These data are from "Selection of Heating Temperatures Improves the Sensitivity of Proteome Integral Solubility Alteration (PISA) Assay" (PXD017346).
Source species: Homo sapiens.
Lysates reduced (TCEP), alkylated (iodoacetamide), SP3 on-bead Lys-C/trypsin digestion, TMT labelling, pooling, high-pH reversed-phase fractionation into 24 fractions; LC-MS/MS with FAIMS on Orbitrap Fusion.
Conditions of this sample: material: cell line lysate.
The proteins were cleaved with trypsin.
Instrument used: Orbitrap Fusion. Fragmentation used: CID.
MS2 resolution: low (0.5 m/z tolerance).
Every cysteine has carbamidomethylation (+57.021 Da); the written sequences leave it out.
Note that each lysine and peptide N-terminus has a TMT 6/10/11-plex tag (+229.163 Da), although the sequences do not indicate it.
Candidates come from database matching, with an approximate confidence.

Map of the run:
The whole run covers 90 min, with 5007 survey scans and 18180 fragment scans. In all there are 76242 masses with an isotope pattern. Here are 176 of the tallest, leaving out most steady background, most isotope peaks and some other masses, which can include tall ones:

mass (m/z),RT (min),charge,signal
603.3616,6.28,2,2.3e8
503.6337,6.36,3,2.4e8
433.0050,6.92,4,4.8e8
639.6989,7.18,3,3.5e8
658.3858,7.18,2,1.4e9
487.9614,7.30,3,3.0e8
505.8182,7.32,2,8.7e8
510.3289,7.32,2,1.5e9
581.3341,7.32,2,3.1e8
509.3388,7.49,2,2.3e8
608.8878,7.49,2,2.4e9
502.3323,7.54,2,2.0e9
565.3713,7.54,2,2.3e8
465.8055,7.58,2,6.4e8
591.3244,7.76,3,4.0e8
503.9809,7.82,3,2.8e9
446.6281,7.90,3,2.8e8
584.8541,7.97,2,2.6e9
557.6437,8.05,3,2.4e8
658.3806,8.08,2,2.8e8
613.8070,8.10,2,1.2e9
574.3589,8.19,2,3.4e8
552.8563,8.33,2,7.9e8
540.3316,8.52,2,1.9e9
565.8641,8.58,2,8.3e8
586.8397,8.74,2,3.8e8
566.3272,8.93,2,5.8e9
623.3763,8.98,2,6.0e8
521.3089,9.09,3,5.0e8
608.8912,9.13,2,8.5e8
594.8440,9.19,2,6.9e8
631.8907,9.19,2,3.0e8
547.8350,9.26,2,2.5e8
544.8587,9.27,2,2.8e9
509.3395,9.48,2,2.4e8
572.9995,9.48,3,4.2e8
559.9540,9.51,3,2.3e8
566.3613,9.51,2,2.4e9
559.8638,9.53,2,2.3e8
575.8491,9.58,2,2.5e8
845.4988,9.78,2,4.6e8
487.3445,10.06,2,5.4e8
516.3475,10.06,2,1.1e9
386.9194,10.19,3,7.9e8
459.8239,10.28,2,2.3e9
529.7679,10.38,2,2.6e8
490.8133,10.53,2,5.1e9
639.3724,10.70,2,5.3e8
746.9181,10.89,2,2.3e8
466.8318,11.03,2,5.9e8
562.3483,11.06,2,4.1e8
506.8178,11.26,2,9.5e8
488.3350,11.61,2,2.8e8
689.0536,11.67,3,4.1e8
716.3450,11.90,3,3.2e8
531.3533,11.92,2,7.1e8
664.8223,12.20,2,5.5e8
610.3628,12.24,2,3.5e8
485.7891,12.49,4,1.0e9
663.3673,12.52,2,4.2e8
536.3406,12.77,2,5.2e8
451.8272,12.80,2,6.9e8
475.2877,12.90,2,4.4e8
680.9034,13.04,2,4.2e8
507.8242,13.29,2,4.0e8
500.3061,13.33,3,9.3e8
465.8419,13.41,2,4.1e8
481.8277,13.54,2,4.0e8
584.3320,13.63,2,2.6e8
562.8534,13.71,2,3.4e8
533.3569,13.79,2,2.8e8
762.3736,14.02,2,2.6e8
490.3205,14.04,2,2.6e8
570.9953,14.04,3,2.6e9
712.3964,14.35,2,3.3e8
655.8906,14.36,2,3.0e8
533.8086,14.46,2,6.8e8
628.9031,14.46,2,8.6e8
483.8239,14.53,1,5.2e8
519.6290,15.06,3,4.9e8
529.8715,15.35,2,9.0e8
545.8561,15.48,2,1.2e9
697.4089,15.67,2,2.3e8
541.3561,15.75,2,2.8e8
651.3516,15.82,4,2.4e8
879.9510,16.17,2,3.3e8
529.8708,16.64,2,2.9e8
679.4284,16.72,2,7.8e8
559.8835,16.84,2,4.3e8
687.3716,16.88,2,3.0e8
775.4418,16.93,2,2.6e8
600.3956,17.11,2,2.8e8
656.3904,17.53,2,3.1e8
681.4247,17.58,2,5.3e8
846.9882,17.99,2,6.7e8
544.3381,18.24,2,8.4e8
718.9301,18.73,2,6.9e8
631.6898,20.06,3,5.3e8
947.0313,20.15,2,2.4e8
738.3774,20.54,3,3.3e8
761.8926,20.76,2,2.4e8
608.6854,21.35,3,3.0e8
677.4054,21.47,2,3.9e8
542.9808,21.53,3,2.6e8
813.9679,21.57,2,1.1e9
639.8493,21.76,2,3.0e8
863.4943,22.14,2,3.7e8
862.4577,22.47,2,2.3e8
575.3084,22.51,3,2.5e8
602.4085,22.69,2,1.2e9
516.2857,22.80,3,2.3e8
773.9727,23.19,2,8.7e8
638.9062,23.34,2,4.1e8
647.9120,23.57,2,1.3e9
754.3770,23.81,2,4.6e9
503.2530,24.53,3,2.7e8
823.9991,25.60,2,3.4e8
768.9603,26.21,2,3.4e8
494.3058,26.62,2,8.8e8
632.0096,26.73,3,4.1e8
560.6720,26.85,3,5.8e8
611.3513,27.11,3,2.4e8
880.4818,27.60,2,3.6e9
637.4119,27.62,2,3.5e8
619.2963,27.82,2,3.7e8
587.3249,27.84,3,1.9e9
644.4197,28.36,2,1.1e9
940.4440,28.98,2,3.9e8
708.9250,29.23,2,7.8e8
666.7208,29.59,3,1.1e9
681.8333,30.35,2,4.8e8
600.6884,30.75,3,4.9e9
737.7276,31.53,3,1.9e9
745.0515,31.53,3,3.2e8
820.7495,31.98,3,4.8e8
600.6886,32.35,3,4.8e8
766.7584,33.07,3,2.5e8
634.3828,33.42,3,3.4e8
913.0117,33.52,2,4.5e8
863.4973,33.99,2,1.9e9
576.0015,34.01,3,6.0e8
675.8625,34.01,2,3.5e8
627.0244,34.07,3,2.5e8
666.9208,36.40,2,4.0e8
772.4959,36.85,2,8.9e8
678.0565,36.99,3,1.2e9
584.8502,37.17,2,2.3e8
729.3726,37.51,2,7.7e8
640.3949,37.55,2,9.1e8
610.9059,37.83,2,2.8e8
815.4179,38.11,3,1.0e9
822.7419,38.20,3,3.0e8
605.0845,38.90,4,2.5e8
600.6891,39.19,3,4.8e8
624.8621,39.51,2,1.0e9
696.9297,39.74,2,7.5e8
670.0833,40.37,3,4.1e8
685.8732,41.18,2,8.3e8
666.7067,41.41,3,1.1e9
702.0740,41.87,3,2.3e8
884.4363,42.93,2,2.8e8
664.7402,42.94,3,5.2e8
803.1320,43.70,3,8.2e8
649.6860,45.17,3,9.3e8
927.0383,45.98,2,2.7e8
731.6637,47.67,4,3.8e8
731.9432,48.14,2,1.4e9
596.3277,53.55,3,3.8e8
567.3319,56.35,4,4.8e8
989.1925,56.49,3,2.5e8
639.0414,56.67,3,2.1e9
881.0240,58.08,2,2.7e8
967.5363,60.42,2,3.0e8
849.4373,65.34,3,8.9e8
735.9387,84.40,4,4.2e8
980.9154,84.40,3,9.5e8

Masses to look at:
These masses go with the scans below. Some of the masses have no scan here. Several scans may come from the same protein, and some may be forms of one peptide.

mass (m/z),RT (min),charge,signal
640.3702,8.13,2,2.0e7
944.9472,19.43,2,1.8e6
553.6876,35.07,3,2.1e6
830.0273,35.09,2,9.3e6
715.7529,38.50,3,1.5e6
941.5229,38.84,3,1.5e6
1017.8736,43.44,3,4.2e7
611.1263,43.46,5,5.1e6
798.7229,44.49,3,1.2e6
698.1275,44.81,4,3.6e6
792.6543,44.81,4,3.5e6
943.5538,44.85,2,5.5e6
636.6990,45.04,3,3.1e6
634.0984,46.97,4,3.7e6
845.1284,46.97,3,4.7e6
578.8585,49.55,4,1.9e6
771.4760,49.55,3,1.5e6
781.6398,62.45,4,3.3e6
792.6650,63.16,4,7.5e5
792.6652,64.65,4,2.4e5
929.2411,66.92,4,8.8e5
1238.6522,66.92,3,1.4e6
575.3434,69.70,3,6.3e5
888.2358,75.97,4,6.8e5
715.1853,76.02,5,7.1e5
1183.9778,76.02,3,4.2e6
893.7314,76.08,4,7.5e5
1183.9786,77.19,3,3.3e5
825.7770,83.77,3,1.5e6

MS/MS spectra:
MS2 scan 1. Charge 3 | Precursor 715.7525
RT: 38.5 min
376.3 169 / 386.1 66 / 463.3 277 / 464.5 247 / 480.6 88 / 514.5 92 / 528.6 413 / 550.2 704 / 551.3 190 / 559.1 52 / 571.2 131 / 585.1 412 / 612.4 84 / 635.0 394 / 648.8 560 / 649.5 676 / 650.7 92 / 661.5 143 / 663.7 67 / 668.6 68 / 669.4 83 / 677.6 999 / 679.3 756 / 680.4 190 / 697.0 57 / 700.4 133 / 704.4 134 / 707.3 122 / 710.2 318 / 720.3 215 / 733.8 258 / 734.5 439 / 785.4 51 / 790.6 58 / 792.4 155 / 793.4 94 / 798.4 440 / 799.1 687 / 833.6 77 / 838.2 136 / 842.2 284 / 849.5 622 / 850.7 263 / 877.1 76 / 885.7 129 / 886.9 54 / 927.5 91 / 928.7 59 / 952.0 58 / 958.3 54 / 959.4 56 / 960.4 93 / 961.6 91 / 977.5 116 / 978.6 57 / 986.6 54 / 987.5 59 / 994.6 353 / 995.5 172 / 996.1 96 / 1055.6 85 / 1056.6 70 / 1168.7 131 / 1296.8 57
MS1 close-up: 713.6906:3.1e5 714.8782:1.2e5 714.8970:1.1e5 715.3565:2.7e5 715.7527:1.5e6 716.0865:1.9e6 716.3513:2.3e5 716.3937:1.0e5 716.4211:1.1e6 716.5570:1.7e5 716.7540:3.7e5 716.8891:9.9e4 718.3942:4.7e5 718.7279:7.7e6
Rank 1: RLLWEQLQGLESSK
How sure: confident
Source protein: GRIP1-associated protein 1 (GRIPAP1, Q4V328)
Explained peaks:
mz,ion
376.3,y1
386.1,b1
463.3,y2
528.6,b6^2+
550.2,y3
551.3,y3 isotope
585.1,b7^2+
612.4,b3
648.8,b8^2+
677.6,b9^2+
679.3,y4
680.4,y4 isotope
733.8,b10^2+
792.4,y5
793.4,y5 isotope
798.4,b11^2+ or b4
842.2,b12^2+
849.5,y6
850.7,y6 isotope
885.7,b13^2+
927.5,b5
959.4,y7-H2O
960.4,y7-NH3
977.5,y7
978.6,y7 isotope
1055.6,b6
1056.6,b6 isotope
1168.7,b7
1296.8,b8

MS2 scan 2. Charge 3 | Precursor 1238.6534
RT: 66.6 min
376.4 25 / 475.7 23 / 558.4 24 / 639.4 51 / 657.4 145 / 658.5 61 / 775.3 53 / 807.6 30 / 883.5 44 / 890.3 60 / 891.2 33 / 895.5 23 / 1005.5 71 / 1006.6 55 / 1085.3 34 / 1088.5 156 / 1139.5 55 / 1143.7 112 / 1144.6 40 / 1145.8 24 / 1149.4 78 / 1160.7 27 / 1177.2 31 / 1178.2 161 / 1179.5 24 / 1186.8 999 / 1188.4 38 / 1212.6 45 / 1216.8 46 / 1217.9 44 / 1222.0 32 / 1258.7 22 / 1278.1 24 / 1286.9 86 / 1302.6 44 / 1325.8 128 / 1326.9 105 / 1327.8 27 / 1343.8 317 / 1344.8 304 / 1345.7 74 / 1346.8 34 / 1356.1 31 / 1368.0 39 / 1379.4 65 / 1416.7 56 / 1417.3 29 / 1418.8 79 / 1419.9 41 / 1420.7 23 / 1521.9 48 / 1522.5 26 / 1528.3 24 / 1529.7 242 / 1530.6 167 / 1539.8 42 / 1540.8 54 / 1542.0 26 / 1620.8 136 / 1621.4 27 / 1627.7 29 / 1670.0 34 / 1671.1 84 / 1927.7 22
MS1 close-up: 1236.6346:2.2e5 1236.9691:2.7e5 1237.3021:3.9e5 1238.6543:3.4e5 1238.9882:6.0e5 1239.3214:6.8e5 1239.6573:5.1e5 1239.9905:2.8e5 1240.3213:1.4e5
Rank 1: QLSVPEFISLPVGTVENQQGQDIDDNWVK
How sure: fairly confident
Source protein: 45 kDa calcium-binding protein (SDF4, Q9BRK5)
Explained peaks:
mz,ion
376.4,y1
558.4,b3
639.4,b4-H2O
657.4,b4
658.5,b4 isotope
883.5,b6
1005.5,y6
1006.6,y6 isotope
1088.5,y17^2+
1143.7,b8
1144.6,b8 isotope
1212.6,b9-H2O
1325.8,b10-H2O
1326.9,b10-H2O isotope
1343.8,b10
1344.8,b10 isotope
1418.8,y10
1419.9,y10 isotope
1521.9,b12-H2O
1529.7,y11-NH3 or y25^2+
1539.8,b12
1620.8,b27^2+

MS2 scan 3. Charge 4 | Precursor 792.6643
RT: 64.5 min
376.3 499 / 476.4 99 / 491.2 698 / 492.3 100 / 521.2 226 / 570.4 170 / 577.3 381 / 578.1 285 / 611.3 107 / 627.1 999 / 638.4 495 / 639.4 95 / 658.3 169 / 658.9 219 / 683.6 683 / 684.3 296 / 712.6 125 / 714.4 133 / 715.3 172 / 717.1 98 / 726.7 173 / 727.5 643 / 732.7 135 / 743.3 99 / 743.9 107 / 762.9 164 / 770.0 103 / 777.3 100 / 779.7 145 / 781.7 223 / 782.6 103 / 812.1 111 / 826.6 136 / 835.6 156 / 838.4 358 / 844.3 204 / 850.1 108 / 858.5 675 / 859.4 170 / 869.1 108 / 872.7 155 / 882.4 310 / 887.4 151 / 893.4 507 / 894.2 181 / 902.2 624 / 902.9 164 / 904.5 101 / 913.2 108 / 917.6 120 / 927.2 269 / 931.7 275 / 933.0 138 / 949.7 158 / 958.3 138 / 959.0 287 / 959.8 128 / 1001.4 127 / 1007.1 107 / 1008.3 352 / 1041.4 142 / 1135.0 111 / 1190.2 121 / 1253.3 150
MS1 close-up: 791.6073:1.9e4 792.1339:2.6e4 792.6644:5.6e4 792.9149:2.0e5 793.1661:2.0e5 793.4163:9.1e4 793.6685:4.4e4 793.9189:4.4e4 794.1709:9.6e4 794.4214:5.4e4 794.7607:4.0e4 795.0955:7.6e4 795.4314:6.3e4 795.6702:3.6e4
Rank 1: QLVLQTGALVLSDN(deam)GICCIDEFDK
How sure: fairly confident
Source protein: DNA replication licensing factor MCM4 (MCM4, P33991)
Explained peaks:
mz,ion
376.3,y1
491.2,y2
492.3,y2 isotope
570.4,b3
627.1,b10^2+
638.4,y3
639.4,y3 isotope
658.3,y8^2+
683.6,b4
858.5,y12^2+
882.4,y5
902.2,y13^2+
927.2,b16^2+
958.3,y14^2+
1007.1,b17^2+
1008.3,y15^2+

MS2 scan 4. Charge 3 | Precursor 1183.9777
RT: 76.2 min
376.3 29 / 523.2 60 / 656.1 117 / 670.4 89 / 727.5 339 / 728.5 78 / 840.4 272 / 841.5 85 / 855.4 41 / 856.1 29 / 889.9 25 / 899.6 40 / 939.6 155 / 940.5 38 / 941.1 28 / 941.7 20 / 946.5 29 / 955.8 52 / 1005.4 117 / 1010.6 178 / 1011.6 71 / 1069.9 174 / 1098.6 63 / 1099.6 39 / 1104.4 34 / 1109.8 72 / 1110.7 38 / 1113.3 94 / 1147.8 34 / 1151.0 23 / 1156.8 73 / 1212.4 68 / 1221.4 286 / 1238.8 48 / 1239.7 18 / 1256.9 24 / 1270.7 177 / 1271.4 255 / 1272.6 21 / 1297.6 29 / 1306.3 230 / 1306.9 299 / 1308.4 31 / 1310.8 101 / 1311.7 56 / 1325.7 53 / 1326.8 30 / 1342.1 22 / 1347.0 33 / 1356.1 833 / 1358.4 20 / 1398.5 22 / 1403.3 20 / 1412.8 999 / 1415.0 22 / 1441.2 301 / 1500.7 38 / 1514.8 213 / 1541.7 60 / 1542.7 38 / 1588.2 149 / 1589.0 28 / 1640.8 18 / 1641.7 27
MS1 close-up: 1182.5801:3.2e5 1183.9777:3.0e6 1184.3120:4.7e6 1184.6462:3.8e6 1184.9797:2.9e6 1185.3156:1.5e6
Rank 1: RTGPAATTLPDGAAAESLVESSEVAVIGFFK
How sure: confident
Source protein: Protein disulfide-isomerase (P4HB, P07237)
Explained peaks:
mz,ion
376.3,y1
523.2,y2
656.1,b11^2+
670.4,y3
727.5,y4
728.5,y4 isotope
840.4,y5
841.5,y5 isotope
855.4,b16^2+
889.9,b17-H2O^2+
939.6,y6
940.5,y6 isotope
946.5,b18-H2O^2+
955.8,b18^2+
1005.4,b19^2+
1010.6,y7
1011.6,y7 isotope
1069.9,b20^2+
1098.6,b9
1099.6,b9 isotope
1109.8,y8
1110.7,y8 isotope
1113.3,b21^2+
1156.8,b22^2+
1221.4,b23^2+
1238.8,y9
1239.7,y9 isotope
1270.7,b24^2+
1306.3,b25^2+
1310.8,b11
1311.7,b11 isotope
1325.7,y10
1326.8,y10 isotope
1356.1,b26^2+
1412.8,y11
1441.2,b28^2+
1514.8,b29^2+
1541.7,y12
1542.7,y12 isotope
1588.2,b30^2+
1640.8,y13

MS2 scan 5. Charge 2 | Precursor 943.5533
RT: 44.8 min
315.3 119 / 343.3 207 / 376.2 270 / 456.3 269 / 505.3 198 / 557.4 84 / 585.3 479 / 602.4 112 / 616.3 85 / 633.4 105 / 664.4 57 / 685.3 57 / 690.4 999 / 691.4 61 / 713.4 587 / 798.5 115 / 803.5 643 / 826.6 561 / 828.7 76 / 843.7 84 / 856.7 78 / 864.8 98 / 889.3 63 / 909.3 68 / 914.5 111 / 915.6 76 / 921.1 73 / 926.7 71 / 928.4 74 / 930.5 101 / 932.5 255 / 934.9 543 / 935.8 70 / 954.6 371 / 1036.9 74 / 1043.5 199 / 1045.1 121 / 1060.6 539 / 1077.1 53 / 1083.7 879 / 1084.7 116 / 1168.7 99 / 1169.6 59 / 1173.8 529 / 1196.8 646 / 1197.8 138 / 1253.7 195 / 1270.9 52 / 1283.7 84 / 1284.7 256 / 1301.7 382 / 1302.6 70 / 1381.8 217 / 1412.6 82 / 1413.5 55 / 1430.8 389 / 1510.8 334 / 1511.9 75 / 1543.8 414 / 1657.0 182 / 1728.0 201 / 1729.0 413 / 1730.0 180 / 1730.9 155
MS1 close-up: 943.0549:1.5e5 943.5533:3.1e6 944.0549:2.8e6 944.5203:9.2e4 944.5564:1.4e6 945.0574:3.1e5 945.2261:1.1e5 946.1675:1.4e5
Rank 1: LLEQLQEIGQEK
How sure: confident
Source protein: GRIP1-associated protein 1 (GRIPAP1, Q4V328)
Explained peaks:
mz,ion
315.3,a1
343.3,b1
376.2,y1
456.3,b2
505.3,y2
557.4,a3
585.3,b3
616.3,y3-NH3
633.4,y3
690.4,y4
691.4,y4 isotope
713.4,b4
798.5,a5
803.5,y5
826.6,b5
914.5,y6-H2O
926.7,a6
932.5,y6
934.9,parent-H2O^2+
954.6,b6
1043.5,y7-NH3
1060.6,y7
1083.7,b7
1084.7,b7 isotope
1168.7,a8
1173.8,y8
1196.8,b8
1197.8,b8 isotope
1253.7,b9
1283.7,y9-H2O
1284.7,y9-NH3
1301.7,y9
1302.6,y9 isotope
1381.8,b10
1430.8,y10
1510.8,b11
1511.9,b11 isotope
1543.8,y11

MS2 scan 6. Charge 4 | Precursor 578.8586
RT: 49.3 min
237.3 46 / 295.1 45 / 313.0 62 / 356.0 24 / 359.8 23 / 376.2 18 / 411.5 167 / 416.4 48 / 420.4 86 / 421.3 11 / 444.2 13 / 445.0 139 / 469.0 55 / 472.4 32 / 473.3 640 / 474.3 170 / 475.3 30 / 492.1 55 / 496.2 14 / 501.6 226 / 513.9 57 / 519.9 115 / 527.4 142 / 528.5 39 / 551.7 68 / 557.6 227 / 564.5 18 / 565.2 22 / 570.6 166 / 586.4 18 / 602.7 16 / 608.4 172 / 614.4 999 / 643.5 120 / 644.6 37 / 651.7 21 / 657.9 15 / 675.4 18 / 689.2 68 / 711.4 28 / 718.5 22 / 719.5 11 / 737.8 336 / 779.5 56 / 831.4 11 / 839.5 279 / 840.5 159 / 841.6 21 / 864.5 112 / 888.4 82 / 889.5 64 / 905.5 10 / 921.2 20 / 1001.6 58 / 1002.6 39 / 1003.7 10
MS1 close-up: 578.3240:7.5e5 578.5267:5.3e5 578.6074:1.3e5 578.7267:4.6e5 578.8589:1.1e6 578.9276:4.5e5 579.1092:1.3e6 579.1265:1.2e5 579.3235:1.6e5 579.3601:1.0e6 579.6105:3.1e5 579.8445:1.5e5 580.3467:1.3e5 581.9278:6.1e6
Rank 1: ALLPSQPPPAAVNALGLPK
How sure: fairly confident
Source protein: Palladin (PALLD, Q8WX93)
Explained peaks:
mz,ion
237.3,y2^2+
420.4,b6^2+
473.3,y2
474.3,y2 isotope
527.4,b3
528.5,b3 isotope
643.5,y4
644.6,y4 isotope
689.2,y12^2+
711.4,b5
737.8,y13^2+
839.5,b6
840.5,b6 isotope

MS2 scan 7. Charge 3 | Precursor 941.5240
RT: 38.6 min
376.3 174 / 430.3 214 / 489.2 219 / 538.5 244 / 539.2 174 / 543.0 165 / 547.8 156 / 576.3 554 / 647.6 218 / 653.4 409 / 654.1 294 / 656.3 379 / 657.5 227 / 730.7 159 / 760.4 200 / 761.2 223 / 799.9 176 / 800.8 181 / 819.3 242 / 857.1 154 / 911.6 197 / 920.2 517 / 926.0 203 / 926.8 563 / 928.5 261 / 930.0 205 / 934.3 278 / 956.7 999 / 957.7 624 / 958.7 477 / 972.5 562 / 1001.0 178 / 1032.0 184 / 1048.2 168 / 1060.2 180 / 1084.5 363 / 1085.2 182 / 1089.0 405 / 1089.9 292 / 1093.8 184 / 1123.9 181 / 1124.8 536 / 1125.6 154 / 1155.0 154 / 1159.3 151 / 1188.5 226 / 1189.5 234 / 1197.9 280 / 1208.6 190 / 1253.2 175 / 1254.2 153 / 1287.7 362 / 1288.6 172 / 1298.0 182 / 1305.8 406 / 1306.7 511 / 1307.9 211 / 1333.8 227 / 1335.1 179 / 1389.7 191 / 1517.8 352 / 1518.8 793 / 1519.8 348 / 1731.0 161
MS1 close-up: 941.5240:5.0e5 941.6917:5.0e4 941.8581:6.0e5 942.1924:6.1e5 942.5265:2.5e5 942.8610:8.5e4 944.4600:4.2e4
Rank 1: SILLGSGDSEVTEPDHPVLASIK
How sure: confident
Source protein: Zinc finger and BTB domain-containing protein 2 (ZBTB2, Q8N680)
Explained peaks:
mz,ion
376.3,y1
430.3,b2
489.2,y2
576.3,y3
647.6,y4
653.4,y10^2+
656.3,b4 or y16^3+
760.4,y5
926.0,y15^2+
934.3,b16^2+
956.7,y7
957.7,y7 isotope
972.5,b8
1032.0,b18^2+
1084.5,y19^2+
1089.0,b19^2+
1093.8,y8
1123.9,b20^2+
1188.5,b10
1208.6,y9
1287.7,b11
1288.6,b11 isotope
1305.8,y10
1517.8,b13

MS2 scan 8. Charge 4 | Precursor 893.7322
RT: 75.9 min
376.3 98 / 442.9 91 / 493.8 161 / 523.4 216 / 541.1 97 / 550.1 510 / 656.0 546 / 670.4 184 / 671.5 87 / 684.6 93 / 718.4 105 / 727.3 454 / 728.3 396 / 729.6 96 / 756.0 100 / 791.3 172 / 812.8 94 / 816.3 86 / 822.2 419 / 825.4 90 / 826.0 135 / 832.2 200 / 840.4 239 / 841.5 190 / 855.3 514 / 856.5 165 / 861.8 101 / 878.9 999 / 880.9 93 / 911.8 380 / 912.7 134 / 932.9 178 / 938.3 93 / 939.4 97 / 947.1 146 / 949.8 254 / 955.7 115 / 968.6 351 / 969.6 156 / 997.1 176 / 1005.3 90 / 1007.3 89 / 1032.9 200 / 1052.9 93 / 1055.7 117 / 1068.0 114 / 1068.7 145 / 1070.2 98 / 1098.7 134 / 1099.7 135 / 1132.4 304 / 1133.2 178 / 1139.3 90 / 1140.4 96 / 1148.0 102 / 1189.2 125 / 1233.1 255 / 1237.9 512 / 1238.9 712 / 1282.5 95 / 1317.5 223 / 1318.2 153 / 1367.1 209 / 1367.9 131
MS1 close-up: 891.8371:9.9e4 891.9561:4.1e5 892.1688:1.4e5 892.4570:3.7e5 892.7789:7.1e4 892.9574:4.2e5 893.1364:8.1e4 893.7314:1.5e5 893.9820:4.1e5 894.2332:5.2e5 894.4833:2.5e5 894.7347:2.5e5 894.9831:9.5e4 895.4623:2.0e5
Compared with scan 4, the neutral mass is about 21.99 Da heavier. The peaks in common include scan 4's b19^2+, y1, y2, y3, y4, y5, y6 and y9. Shifted by that mass, divided by the ion's charge: that scan's b25^2+ to 1317.5, b26^2+ to 1367.1.
Rank 1: RTGPAATTLPDGAAAESLVESSEVAVIGFFK and a sodium ion in place of a proton (+21.982 Da), position not fixed by the fragments
How sure: fairly confident
Source protein: Protein disulfide-isomerase (P4HB, P07237)
Explained peaks:
mz,ion
376.3,y1
442.9,b7^2+
523.4,y2
550.1,b9^2+
656.0,b11^2+
670.4,y3
671.5,y3 isotope
727.3,y4
791.3,b15^2+
832.2,y13^2+
840.4,y5
855.3,b16^2+
939.4,y6
955.7,b18^2+
1005.3,b19^2+
1068.0,y18^2+
1098.7,b9
1189.2,y21^2+
1237.9,y22^2+
1238.9,y9
1317.5,b25^2+
1367.1,b26^2+

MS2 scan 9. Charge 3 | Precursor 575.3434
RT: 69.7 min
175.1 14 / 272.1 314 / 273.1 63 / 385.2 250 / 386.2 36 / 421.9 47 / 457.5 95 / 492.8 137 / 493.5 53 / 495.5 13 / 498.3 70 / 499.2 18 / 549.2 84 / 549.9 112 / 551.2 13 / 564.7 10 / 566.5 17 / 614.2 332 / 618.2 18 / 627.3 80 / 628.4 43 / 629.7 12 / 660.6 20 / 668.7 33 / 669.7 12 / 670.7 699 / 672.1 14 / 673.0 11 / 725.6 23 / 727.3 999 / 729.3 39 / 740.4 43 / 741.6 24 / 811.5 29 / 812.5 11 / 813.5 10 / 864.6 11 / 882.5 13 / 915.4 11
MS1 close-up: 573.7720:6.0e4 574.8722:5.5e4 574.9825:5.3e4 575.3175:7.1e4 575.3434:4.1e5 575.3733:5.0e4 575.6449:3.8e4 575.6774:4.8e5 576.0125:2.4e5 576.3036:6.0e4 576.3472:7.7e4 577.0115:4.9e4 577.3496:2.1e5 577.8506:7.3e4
Rank 1: DEALAIAALELLPR
How sure: confident
Source protein: Melanoma antigen preferentially expressed in tumors (PRAME, P78395)
Explained peaks:
mz,ion
272.1,y2
385.2,y3
386.2,y3 isotope
457.5,b7^2+
492.8,b8^2+
549.2,b9^2+
614.2,b10^2+
627.3,y5
628.4,y5 isotope
670.7,b11^2+
727.3,b12^2+
729.3,b5
740.4,y6
811.5,y7
812.5,y7 isotope
882.5,y8

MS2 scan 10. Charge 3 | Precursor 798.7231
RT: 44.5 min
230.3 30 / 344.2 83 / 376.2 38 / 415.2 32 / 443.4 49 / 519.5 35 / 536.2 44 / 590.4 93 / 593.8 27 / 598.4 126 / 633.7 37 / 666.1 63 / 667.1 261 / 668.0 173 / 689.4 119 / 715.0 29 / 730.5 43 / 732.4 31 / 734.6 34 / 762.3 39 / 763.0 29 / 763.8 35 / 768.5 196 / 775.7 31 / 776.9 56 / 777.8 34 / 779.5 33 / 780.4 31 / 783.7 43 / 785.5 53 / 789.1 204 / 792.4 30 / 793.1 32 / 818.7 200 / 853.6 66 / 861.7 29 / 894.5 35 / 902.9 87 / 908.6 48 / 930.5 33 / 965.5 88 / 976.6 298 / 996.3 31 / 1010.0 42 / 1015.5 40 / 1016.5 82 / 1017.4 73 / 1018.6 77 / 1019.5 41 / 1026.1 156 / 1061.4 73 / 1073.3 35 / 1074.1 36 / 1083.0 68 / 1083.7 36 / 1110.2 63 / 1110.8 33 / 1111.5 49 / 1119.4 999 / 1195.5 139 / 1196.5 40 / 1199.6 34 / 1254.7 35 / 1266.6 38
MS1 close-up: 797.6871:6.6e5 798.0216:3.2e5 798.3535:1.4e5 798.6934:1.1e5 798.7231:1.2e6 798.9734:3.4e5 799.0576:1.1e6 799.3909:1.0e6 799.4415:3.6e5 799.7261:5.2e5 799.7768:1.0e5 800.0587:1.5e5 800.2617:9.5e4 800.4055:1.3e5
Rank 1: not identified

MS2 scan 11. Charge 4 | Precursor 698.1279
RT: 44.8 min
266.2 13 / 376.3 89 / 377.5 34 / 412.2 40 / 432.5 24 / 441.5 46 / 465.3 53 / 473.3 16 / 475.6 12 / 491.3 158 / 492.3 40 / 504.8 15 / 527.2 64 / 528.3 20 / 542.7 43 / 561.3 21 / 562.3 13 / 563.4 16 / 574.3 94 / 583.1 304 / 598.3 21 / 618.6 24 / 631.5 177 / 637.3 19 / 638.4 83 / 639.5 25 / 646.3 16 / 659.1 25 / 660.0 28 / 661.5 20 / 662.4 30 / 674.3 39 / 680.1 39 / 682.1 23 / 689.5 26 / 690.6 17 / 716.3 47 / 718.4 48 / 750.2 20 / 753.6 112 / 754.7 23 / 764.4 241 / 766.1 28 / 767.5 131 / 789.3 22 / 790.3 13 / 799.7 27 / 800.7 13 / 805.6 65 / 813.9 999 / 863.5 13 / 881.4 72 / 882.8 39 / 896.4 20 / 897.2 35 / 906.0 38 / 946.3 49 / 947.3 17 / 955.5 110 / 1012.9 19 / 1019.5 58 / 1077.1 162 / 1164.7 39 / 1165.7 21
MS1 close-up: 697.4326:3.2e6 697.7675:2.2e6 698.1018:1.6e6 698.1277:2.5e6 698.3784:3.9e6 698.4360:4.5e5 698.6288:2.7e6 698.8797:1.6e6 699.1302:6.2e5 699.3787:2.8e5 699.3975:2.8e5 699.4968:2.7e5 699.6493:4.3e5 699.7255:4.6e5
Rank 1: HTLQLQGLDSGFVPSVQDFDK
How sure: confident
Source protein: Oxysterol-binding protein-related protein 9 (OSBPL9, Q96SU4)
Explained peaks:
mz,ion
376.3,y1
491.3,y2
492.3,y2 isotope
583.1,y8^2+
638.4,y3
639.5,y3 isotope
753.6,y4
754.7,y4 isotope
764.4,b12^2+
813.9,b13^2+
881.4,y5
955.5,b16^2+
1164.7,y8
1165.7,y8 isotope

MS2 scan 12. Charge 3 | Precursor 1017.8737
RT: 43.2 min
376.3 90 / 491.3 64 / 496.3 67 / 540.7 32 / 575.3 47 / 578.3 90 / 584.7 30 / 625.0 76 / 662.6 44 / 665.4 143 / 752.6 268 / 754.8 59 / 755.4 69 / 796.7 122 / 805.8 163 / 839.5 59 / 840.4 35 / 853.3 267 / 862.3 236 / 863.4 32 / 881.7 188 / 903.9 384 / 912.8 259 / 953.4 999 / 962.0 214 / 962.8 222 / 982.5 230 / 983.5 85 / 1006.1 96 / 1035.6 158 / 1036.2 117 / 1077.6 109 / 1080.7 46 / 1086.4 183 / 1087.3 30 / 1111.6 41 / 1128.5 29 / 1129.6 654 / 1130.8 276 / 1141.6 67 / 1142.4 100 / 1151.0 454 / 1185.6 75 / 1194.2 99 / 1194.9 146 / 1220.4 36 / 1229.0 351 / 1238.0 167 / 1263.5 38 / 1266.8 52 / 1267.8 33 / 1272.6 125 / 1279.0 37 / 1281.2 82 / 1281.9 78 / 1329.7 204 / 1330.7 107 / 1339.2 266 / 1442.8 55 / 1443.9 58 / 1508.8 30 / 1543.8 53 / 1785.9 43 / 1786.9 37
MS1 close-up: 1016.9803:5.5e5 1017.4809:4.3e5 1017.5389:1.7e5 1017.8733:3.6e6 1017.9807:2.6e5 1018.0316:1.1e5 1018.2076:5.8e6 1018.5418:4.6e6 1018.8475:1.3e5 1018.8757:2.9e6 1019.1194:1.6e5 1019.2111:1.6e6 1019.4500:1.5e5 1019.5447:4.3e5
Rank 1: EHPFVLQSVGGQTLTVFTESSSDK
How sure: confident
Source protein: General transcription factor IIF subunit 2 (GTF2F2, P13984)
Explained peaks:
mz,ion
376.3,y1
491.3,y2
496.3,b2
578.3,y3
584.7,b8^2+
662.6,b10^2+
665.4,y4
752.6,y5
796.7,b13-H2O^2+
805.8,b13^2+
839.5,b5
840.4,b5 isotope
853.3,b14-H2O^2+
862.3,b14^2+
881.7,y6
903.9,b15-H2O^2+
912.8,b15^2+
953.4,b16-H2O^2+
962.0,b16^2+
982.5,y7
983.5,y7 isotope
1035.6,b17^2+
1077.6,b18-H2O^2+ or b18-NH3^2+
1080.7,b7
1086.4,b18^2+
1111.6,y8-H2O
1129.6,y8
1130.8,y8 isotope
1141.6,b19-H2O^2+
1151.0,b19^2+
1194.2,b20^2+
1229.0,b21-H2O^2+ or y9
1238.0,b21^2+
1266.8,b9
1267.8,b9 isotope
1272.6,b22-H2O^2+ or b22-NH3^2+
1279.0,y22^2+
1281.2,b22^2+
1329.7,y10
1330.7,y10 isotope
1339.2,b23^2+
1442.8,y11
1443.9,y11 isotope
1508.8,b12
1543.8,y12
1785.9,y15
1786.9,y15 isotope

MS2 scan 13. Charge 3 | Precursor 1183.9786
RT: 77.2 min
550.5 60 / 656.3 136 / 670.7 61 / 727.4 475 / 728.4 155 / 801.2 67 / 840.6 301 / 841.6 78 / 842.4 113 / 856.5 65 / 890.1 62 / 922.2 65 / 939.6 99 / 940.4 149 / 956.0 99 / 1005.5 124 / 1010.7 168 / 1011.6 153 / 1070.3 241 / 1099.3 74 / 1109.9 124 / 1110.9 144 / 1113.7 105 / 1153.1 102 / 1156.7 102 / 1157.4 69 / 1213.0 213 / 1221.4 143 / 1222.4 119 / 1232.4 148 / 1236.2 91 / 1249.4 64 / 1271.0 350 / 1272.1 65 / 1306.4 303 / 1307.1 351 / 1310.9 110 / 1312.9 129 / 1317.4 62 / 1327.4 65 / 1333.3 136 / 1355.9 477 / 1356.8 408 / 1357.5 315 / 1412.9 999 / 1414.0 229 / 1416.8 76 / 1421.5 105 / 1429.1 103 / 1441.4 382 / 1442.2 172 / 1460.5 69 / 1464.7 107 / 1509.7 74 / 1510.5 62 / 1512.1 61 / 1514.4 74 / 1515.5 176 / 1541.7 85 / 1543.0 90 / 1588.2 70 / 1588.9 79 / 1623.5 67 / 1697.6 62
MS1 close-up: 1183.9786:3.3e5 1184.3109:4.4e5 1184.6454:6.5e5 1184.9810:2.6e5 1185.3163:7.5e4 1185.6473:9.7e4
Same precursor as scan 4. Recurring here: that scan's y3, y4, y5, y6, y7, y8, y11 and y12.
Rank 1: RTGPAATTLPDGAAAESLVESSEVAVIGFFK
How sure: fairly confident
Source protein: Protein disulfide-isomerase (P4HB, P07237)
Explained peaks:
mz,ion
656.3,b11^2+
670.7,y3
727.4,y4
728.4,y4 isotope
840.6,y5
841.6,y5 isotope
856.5,a7
890.1,b17-H2O^2+
939.6,y6
1005.5,b19^2+
1010.7,y7
1109.9,y8
1156.7,b22^2+
1221.4,b23^2+
1271.0,b24^2+
1306.4,b25^2+
1310.9,b11
1355.9,b26^2+
1412.9,y11
1414.0,y11 isotope
1514.4,b29^2+
1541.7,y12
1588.2,b30^2+

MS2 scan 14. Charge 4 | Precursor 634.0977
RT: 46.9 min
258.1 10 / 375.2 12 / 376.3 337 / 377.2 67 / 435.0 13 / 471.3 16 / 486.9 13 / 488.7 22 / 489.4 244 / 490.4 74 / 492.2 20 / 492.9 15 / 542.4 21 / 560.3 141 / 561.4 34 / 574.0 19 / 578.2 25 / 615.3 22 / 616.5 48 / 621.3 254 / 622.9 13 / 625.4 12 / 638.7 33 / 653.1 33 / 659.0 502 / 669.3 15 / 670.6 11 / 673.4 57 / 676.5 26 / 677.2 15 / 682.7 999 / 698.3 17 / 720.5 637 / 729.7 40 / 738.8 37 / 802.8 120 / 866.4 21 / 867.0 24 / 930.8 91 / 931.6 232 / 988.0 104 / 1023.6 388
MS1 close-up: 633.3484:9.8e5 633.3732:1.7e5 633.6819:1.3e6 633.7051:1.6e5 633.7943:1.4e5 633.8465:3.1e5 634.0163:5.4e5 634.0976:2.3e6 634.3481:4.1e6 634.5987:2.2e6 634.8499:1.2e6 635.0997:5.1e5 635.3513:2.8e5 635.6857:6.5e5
Rank 1: HSFGPLDYESLQQELALK
How sure: confident
Source protein: Isoform 3 of Glutaminase kidney isoform, mitochondrial (GLS, O94925-3)
Explained peaks:
mz,ion
376.3,y1
377.2,y1 isotope
489.4,y2
490.4,y2 isotope
492.2,b7^2+
542.4,y3-H2O
560.3,y3
561.4,y3 isotope
638.7,b9^2+
738.8,b11^2+
802.8,b12^2+
866.4,b13^2+
930.8,y6 or b14^2+

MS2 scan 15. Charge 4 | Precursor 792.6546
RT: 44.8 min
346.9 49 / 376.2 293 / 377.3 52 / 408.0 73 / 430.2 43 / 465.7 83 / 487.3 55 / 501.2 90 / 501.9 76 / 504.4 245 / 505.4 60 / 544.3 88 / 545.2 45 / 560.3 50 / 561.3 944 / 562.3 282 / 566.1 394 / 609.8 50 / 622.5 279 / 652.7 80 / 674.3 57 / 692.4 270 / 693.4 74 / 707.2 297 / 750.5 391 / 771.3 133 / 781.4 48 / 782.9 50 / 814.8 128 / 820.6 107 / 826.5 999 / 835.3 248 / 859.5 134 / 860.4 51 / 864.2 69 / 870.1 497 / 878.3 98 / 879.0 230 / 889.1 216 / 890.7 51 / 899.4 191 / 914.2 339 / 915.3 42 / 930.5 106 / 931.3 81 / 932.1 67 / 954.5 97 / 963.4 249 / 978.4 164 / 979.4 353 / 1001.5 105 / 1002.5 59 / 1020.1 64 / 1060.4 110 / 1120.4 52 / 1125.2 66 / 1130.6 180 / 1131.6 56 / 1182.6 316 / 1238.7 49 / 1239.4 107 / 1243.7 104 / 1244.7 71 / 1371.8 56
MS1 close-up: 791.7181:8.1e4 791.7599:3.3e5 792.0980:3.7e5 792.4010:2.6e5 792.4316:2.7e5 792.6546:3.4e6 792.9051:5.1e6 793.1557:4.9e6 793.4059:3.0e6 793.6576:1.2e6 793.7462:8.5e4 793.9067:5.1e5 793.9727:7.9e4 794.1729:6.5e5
Rank 1: EQTTGLAAELQQQQAEYEDLMGQK
How sure: confident
Source protein: GRIP1-associated protein 1 (GRIPAP1, Q4V328)
Explained peaks:
mz,ion
346.9,y4^2+
376.2,y1
377.3,y1 isotope
465.7,b7^2+
504.4,y2
505.4,y2 isotope
544.3,y3-NH3
560.3,a3
561.3,y3
562.3,y3 isotope
566.1,b9^2+
622.5,b10^2+
692.4,y4
693.4,y4 isotope
750.5,b12^2+
814.8,b13^2+
835.3,y12^2+
859.5,b6
860.4,b6 isotope
878.3,b14^2+
899.4,y13^2+
914.2,b15^2+
930.5,b7
931.3,b7 isotope
963.4,y14^2+
978.4,b16^2+
1001.5,b8
1002.5,b8 isotope
1060.4,b17^2+
1130.6,b9
1131.6,b9 isotope
1238.7,b20^2+
1243.7,b10
1244.7,b10 isotope
1371.8,b11

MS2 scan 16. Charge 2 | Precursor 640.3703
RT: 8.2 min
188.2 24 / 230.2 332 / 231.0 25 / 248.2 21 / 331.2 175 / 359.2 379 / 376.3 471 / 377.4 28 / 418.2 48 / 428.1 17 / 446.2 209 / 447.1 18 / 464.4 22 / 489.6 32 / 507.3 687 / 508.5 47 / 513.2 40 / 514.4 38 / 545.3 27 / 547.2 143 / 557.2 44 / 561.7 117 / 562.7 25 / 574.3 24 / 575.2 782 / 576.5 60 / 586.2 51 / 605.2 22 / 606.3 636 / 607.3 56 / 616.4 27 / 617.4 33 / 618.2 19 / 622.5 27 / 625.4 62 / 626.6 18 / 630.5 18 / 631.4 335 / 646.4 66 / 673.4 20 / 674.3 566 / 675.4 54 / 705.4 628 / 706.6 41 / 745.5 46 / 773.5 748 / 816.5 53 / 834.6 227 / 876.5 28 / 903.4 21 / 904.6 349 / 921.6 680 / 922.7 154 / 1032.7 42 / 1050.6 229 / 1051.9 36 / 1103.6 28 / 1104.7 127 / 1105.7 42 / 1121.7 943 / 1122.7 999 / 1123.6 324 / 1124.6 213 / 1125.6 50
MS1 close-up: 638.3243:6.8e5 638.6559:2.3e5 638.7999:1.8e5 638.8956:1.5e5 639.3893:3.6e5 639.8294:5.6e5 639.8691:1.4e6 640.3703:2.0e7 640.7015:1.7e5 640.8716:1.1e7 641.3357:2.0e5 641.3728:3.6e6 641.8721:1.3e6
Rank 1: ESEVVMK
How sure: confident
Source protein: ATP-binding cassette sub-family F member 3 (ABCF3, Q9NUQ8)
Explained peaks:
mz,ion
331.2,a1
359.2,b1
376.3,y1
377.4,y1 isotope
418.2,a2
446.2,b2
447.1,b2 isotope
507.3,y2
508.5,y2 isotope
547.2,a3
557.2,b3-H2O
575.2,b3
606.3,y3
607.3,y3 isotope
631.4,parent-H2O^2+
646.4,a4
674.3,b4
675.4,b4 isotope
705.4,y4
706.6,y4 isotope
745.5,a5
773.5,b5
816.5,y5-H2O
834.6,y5
876.5,a6
904.6,b6
921.6,y6
922.7,y6 isotope

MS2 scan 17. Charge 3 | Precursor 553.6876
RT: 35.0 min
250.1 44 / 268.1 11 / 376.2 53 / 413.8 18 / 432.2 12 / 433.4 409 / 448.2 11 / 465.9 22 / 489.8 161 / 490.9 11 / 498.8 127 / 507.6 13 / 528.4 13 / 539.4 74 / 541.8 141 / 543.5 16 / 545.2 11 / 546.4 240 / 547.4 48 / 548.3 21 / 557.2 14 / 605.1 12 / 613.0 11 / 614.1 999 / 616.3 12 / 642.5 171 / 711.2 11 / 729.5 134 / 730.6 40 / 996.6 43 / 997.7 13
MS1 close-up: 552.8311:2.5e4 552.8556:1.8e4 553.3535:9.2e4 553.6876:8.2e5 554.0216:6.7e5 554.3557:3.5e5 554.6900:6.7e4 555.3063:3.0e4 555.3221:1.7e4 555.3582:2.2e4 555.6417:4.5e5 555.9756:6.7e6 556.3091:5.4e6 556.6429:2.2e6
Rank 1: VVSTLPSTVLGK
How sure: fairly confident
Source protein: Glucocorticoid modulatory element-binding protein 2 (GMEB2, Q9UKD1)
Explained peaks:
mz,ion
376.2,y1
433.4,y2
465.9,y7^2+
498.8,b8-H2O^2+
546.4,y3
547.4,y3 isotope
614.1,b10^2+
642.5,b11^2+
729.5,b5
730.6,b5 isotope
996.6,b8-H2O
997.7,b8-H2O isotope

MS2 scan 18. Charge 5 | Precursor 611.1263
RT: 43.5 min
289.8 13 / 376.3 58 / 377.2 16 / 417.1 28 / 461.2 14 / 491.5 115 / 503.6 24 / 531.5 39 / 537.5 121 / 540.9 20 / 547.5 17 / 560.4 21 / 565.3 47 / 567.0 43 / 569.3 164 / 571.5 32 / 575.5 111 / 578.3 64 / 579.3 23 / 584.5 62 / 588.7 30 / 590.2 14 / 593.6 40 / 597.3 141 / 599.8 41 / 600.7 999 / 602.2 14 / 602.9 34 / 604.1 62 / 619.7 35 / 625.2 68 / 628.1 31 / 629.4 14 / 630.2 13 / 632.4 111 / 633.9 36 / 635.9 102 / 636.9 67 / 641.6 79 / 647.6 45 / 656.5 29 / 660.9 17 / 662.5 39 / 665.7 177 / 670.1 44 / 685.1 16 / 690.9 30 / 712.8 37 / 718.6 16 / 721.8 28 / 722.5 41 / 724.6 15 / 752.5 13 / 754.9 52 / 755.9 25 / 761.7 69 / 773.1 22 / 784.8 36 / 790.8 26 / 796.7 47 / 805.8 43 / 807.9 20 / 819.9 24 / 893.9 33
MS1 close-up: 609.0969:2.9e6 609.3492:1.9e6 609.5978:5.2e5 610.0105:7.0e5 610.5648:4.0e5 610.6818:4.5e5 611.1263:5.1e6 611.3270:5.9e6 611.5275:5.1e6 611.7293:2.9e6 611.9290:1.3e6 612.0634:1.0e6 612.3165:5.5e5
Same neutral mass as scan 12, in a different charge state and at about the same time. Shared peaks include that scan's y1, y2 and y3.
Rank 1: EHPFVLQSVGGQTLTVFTESSSDK
How sure: confident
Source protein: General transcription factor IIF subunit 2 (GTF2F2, P13984)
Explained peaks:
mz,ion
376.3,y1
377.2,y1 isotope
491.5,y2
560.4,y3-H2O
575.5,b3-H2O or b8-H2O^2+
578.3,y3
579.3,y3 isotope
593.6,b3
665.7,y10^2+ or y4

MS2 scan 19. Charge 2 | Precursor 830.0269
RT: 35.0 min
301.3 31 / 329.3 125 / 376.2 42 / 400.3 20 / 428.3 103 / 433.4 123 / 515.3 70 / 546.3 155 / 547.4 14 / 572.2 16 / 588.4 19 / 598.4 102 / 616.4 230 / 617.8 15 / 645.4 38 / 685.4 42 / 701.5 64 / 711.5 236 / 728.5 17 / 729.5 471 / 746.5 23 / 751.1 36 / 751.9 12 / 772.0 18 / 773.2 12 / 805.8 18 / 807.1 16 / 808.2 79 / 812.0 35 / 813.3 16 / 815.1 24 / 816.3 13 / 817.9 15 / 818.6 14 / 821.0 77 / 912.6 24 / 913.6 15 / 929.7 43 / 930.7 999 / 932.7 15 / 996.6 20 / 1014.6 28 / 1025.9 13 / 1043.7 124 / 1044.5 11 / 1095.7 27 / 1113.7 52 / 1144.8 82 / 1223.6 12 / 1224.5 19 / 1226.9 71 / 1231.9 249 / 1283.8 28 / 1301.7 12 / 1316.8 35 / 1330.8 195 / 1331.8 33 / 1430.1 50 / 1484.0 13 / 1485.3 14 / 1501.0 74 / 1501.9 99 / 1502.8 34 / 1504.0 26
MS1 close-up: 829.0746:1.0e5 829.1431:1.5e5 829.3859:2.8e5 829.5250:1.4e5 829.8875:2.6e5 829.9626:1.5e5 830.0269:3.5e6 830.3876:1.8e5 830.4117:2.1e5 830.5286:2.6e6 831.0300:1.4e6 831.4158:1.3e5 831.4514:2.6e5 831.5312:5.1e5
Same neutral mass as scan 17, at another charge and at about the same time. Recurring here: that scan's b5, y1, y2 and y3.
Rank 1: VVSTLPSTVLGK
How sure: confident
Source protein: Glucocorticoid modulatory element-binding protein 2 (GMEB2, Q9UKD1)
Explained peaks:
mz,ion
301.3,a1
329.3,b1
376.2,y1
400.3,a2
428.3,b2
433.4,y2
515.3,b3
546.3,y3
547.4,y3 isotope
598.4,b4-H2O
616.4,b4
645.4,y4
701.5,a5
711.5,b5-H2O
729.5,b5
746.5,y5
821.0,parent-H2O^2+
912.6,y7-H2O
930.7,y7
996.6,b8-H2O
1014.6,b8
1043.7,y8
1044.5,y8 isotope
1095.7,b9-H2O
1113.7,b9
1144.8,y9
1226.9,b10
1231.9,y10
1283.8,b11
1330.8,y11
1331.8,y11 isotope

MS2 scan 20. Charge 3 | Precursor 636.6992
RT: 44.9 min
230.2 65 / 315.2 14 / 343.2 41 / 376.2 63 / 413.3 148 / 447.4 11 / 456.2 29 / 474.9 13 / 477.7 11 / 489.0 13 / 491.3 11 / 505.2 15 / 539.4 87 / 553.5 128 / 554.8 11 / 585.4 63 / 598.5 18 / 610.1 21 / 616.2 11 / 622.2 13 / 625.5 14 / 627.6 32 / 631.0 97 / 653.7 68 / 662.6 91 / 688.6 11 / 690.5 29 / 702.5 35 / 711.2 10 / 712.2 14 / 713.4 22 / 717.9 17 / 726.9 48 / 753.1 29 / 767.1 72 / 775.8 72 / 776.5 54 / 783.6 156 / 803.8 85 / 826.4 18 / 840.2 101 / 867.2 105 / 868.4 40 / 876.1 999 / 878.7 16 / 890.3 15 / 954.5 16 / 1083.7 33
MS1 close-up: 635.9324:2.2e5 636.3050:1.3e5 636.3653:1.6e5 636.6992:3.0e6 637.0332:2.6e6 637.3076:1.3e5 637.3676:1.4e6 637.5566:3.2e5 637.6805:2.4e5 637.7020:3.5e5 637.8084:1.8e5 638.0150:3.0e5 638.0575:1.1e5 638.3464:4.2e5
Relative to scan 5, this peptide measures about 21.98 Da heavier. Recurring here: that scan's b1, b2, b3, b4, y1 and y4.
Rank 1: LLEQLQEIGQEK, carrying a sodium ion in place of a proton (+21.982 Da) at an undetermined site
How sure: fairly confident
Source protein: GRIP1-associated protein 1 (GRIPAP1, Q4V328)
Explained peaks:
mz,ion
343.2,b1
376.2,y1
456.2,b2
553.5,b7^2+
585.4,b3
610.1,b8^2+
631.0,parent-H2O^3+
662.6,y9^2+
690.5,y4
702.5,b10^2+
713.4,b4
726.9,y10^2+
767.1,b11^2+
783.6,y11^2+

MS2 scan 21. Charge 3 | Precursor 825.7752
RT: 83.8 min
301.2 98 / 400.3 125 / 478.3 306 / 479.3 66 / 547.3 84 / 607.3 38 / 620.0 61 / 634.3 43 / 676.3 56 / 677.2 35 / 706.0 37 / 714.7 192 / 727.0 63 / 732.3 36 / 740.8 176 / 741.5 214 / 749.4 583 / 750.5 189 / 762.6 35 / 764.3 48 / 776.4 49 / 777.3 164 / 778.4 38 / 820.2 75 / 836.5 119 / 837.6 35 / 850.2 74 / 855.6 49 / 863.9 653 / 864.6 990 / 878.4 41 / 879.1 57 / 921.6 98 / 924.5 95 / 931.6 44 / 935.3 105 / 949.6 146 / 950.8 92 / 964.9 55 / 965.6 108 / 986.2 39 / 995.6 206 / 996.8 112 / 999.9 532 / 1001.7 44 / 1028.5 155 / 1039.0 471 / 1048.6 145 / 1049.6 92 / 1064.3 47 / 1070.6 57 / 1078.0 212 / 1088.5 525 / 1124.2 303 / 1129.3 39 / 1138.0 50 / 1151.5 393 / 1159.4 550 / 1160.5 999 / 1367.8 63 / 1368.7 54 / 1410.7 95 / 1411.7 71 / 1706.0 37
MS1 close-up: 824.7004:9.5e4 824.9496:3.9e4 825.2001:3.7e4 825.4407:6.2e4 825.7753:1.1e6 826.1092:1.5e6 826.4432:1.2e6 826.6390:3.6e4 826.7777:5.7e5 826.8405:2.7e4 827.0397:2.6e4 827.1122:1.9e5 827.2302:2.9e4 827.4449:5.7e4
Rank 1: no reliable match

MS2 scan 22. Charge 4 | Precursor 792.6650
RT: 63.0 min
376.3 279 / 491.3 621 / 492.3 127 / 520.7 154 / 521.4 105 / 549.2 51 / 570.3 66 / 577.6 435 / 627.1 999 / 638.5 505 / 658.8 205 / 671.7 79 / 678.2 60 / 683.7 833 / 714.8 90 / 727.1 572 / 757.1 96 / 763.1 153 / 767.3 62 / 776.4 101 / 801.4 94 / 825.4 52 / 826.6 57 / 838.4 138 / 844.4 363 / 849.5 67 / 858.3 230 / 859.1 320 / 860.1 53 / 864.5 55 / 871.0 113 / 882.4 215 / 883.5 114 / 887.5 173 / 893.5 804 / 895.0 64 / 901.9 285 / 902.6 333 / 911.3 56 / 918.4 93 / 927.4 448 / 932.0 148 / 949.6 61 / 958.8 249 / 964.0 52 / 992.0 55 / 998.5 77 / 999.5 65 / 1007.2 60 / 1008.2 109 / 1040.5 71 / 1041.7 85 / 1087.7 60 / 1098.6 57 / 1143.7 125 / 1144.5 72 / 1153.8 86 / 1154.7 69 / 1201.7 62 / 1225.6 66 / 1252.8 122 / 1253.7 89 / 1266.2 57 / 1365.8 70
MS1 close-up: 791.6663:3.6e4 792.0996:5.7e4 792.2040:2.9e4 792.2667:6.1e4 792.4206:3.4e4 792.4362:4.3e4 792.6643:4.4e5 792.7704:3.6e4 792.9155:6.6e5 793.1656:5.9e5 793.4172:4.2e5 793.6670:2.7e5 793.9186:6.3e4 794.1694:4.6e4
The same precursor as scan 3, but 2 min earlier. The peaks in common include scan 3's y1, y2, y3, y5, y12^2+, y13^2+, y14^2+ and y15^2+.
Rank 1: QLVLQTGALVLSDN(deam)GICCIDEFDK
How sure: fairly confident
Source protein: DNA replication licensing factor MCM4 (MCM4, P33991)
Explained peaks:
mz,ion
376.3,y1
491.3,y2
492.3,y2 isotope
570.3,b3
577.6,b9^2+
627.1,b10^2+
638.5,y3
683.7,b11^2+ or b4
727.1,b12^2+
767.3,y4
849.5,y12-H2O^2+
858.3,y12^2+
864.5,y5-H2O
882.4,y5
883.5,y5 isotope
901.9,y13^2+
927.4,b16^2+
949.6,y14-H2O^2+
958.8,y14^2+
1007.2,b17^2+
1008.2,y15^2+
1040.5,b8
1143.7,b19^2+
1153.8,b9
1154.7,b9 isotope
1252.8,b10
1253.7,b10 isotope
1365.8,b11

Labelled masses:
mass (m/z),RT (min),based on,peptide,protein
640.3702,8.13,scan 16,ESEVVMK,ABCF3
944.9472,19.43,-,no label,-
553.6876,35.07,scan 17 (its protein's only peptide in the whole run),VVSTLPSTVLGK,GMEB2 (rests on one peptide)
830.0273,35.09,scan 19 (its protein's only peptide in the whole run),VVSTLPSTVLGK,GMEB2 (rests on one peptide)
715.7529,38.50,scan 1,RLLWEQLQGLESSK,GRIPAP1
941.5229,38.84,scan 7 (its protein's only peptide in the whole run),SILLGSGDSEVTEPDHPVLASIK,ZBTB2 (rests on one peptide)
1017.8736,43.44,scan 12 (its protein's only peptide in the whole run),EHPFVLQSVGGQTLTVFTESSSDK,GTF2F2 (rests on one peptide)
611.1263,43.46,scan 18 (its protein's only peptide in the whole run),EHPFVLQSVGGQTLTVFTESSSDK,GTF2F2 (rests on one peptide)
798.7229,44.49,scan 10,no label,-
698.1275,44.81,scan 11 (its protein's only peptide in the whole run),HTLQLQGLDSGFVPSVQDFDK,OSBPL9 (rests on one peptide)
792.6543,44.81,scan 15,EQTTGLAAELQQQQAEYEDLMGQK,GRIPAP1
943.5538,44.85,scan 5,LLEQLQEIGQEK,GRIPAP1
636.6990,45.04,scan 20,"LLEQLQEIGQEK and a sodium ion in place of a proton (+21.982 Da), position not fixed by the fragments",GRIPAP1
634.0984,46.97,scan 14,HSFGPLDYESLQQELALK,GLS
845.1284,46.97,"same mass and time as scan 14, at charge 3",HSFGPLDYESLQQELALK,GLS
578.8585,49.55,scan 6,ALLPSQPPPAAVNALGLPK,PALLD
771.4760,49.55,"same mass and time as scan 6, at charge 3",ALLPSQPPPAAVNALGLPK,PALLD
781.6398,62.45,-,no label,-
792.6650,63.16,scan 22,QLVLQTGALVLSDN(deam)GICCIDEFDK,MCM4
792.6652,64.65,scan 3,QLVLQTGALVLSDN(deam)GICCIDEFDK,MCM4
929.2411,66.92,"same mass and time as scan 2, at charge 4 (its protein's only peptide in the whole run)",QLSVPEFISLPVGTVENQQGQDIDDNWVK,SDF4 (rests on one peptide)
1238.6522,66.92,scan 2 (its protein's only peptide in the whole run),QLSVPEFISLPVGTVENQQGQDIDDNWVK,SDF4 (rests on one peptide)
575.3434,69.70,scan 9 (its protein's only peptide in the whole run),DEALAIAALELLPR,PRAME (rests on one peptide)
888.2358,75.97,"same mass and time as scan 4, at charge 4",RTGPAATTLPDGAAAESLVESSEVAVIGFFK,P4HB
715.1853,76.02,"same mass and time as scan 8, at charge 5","RTGPAATTLPDGAAAESLVESSEVAVIGFFK plus a sodium ion in place of a proton (+21.982 Da), site not determined",P4HB
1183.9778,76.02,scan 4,RTGPAATTLPDGAAAESLVESSEVAVIGFFK,P4HB
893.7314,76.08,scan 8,RTGPAATTLPDGAAAESLVESSEVAVIGFFK with a sodium ion in place of a proton (+21.982 Da); the site is not settled,P4HB
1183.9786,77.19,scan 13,RTGPAATTLPDGAAAESLVESSEVAVIGFFK,P4HB
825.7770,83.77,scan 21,no label,-

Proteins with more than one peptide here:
- Scans 1, 5, 15 and 20: 3 peptides of GRIP1-associated protein 1 (GRIPAP1, Q4V328). These scans cover residues 204-217, 361-384 and 401-412 of its 841 residues.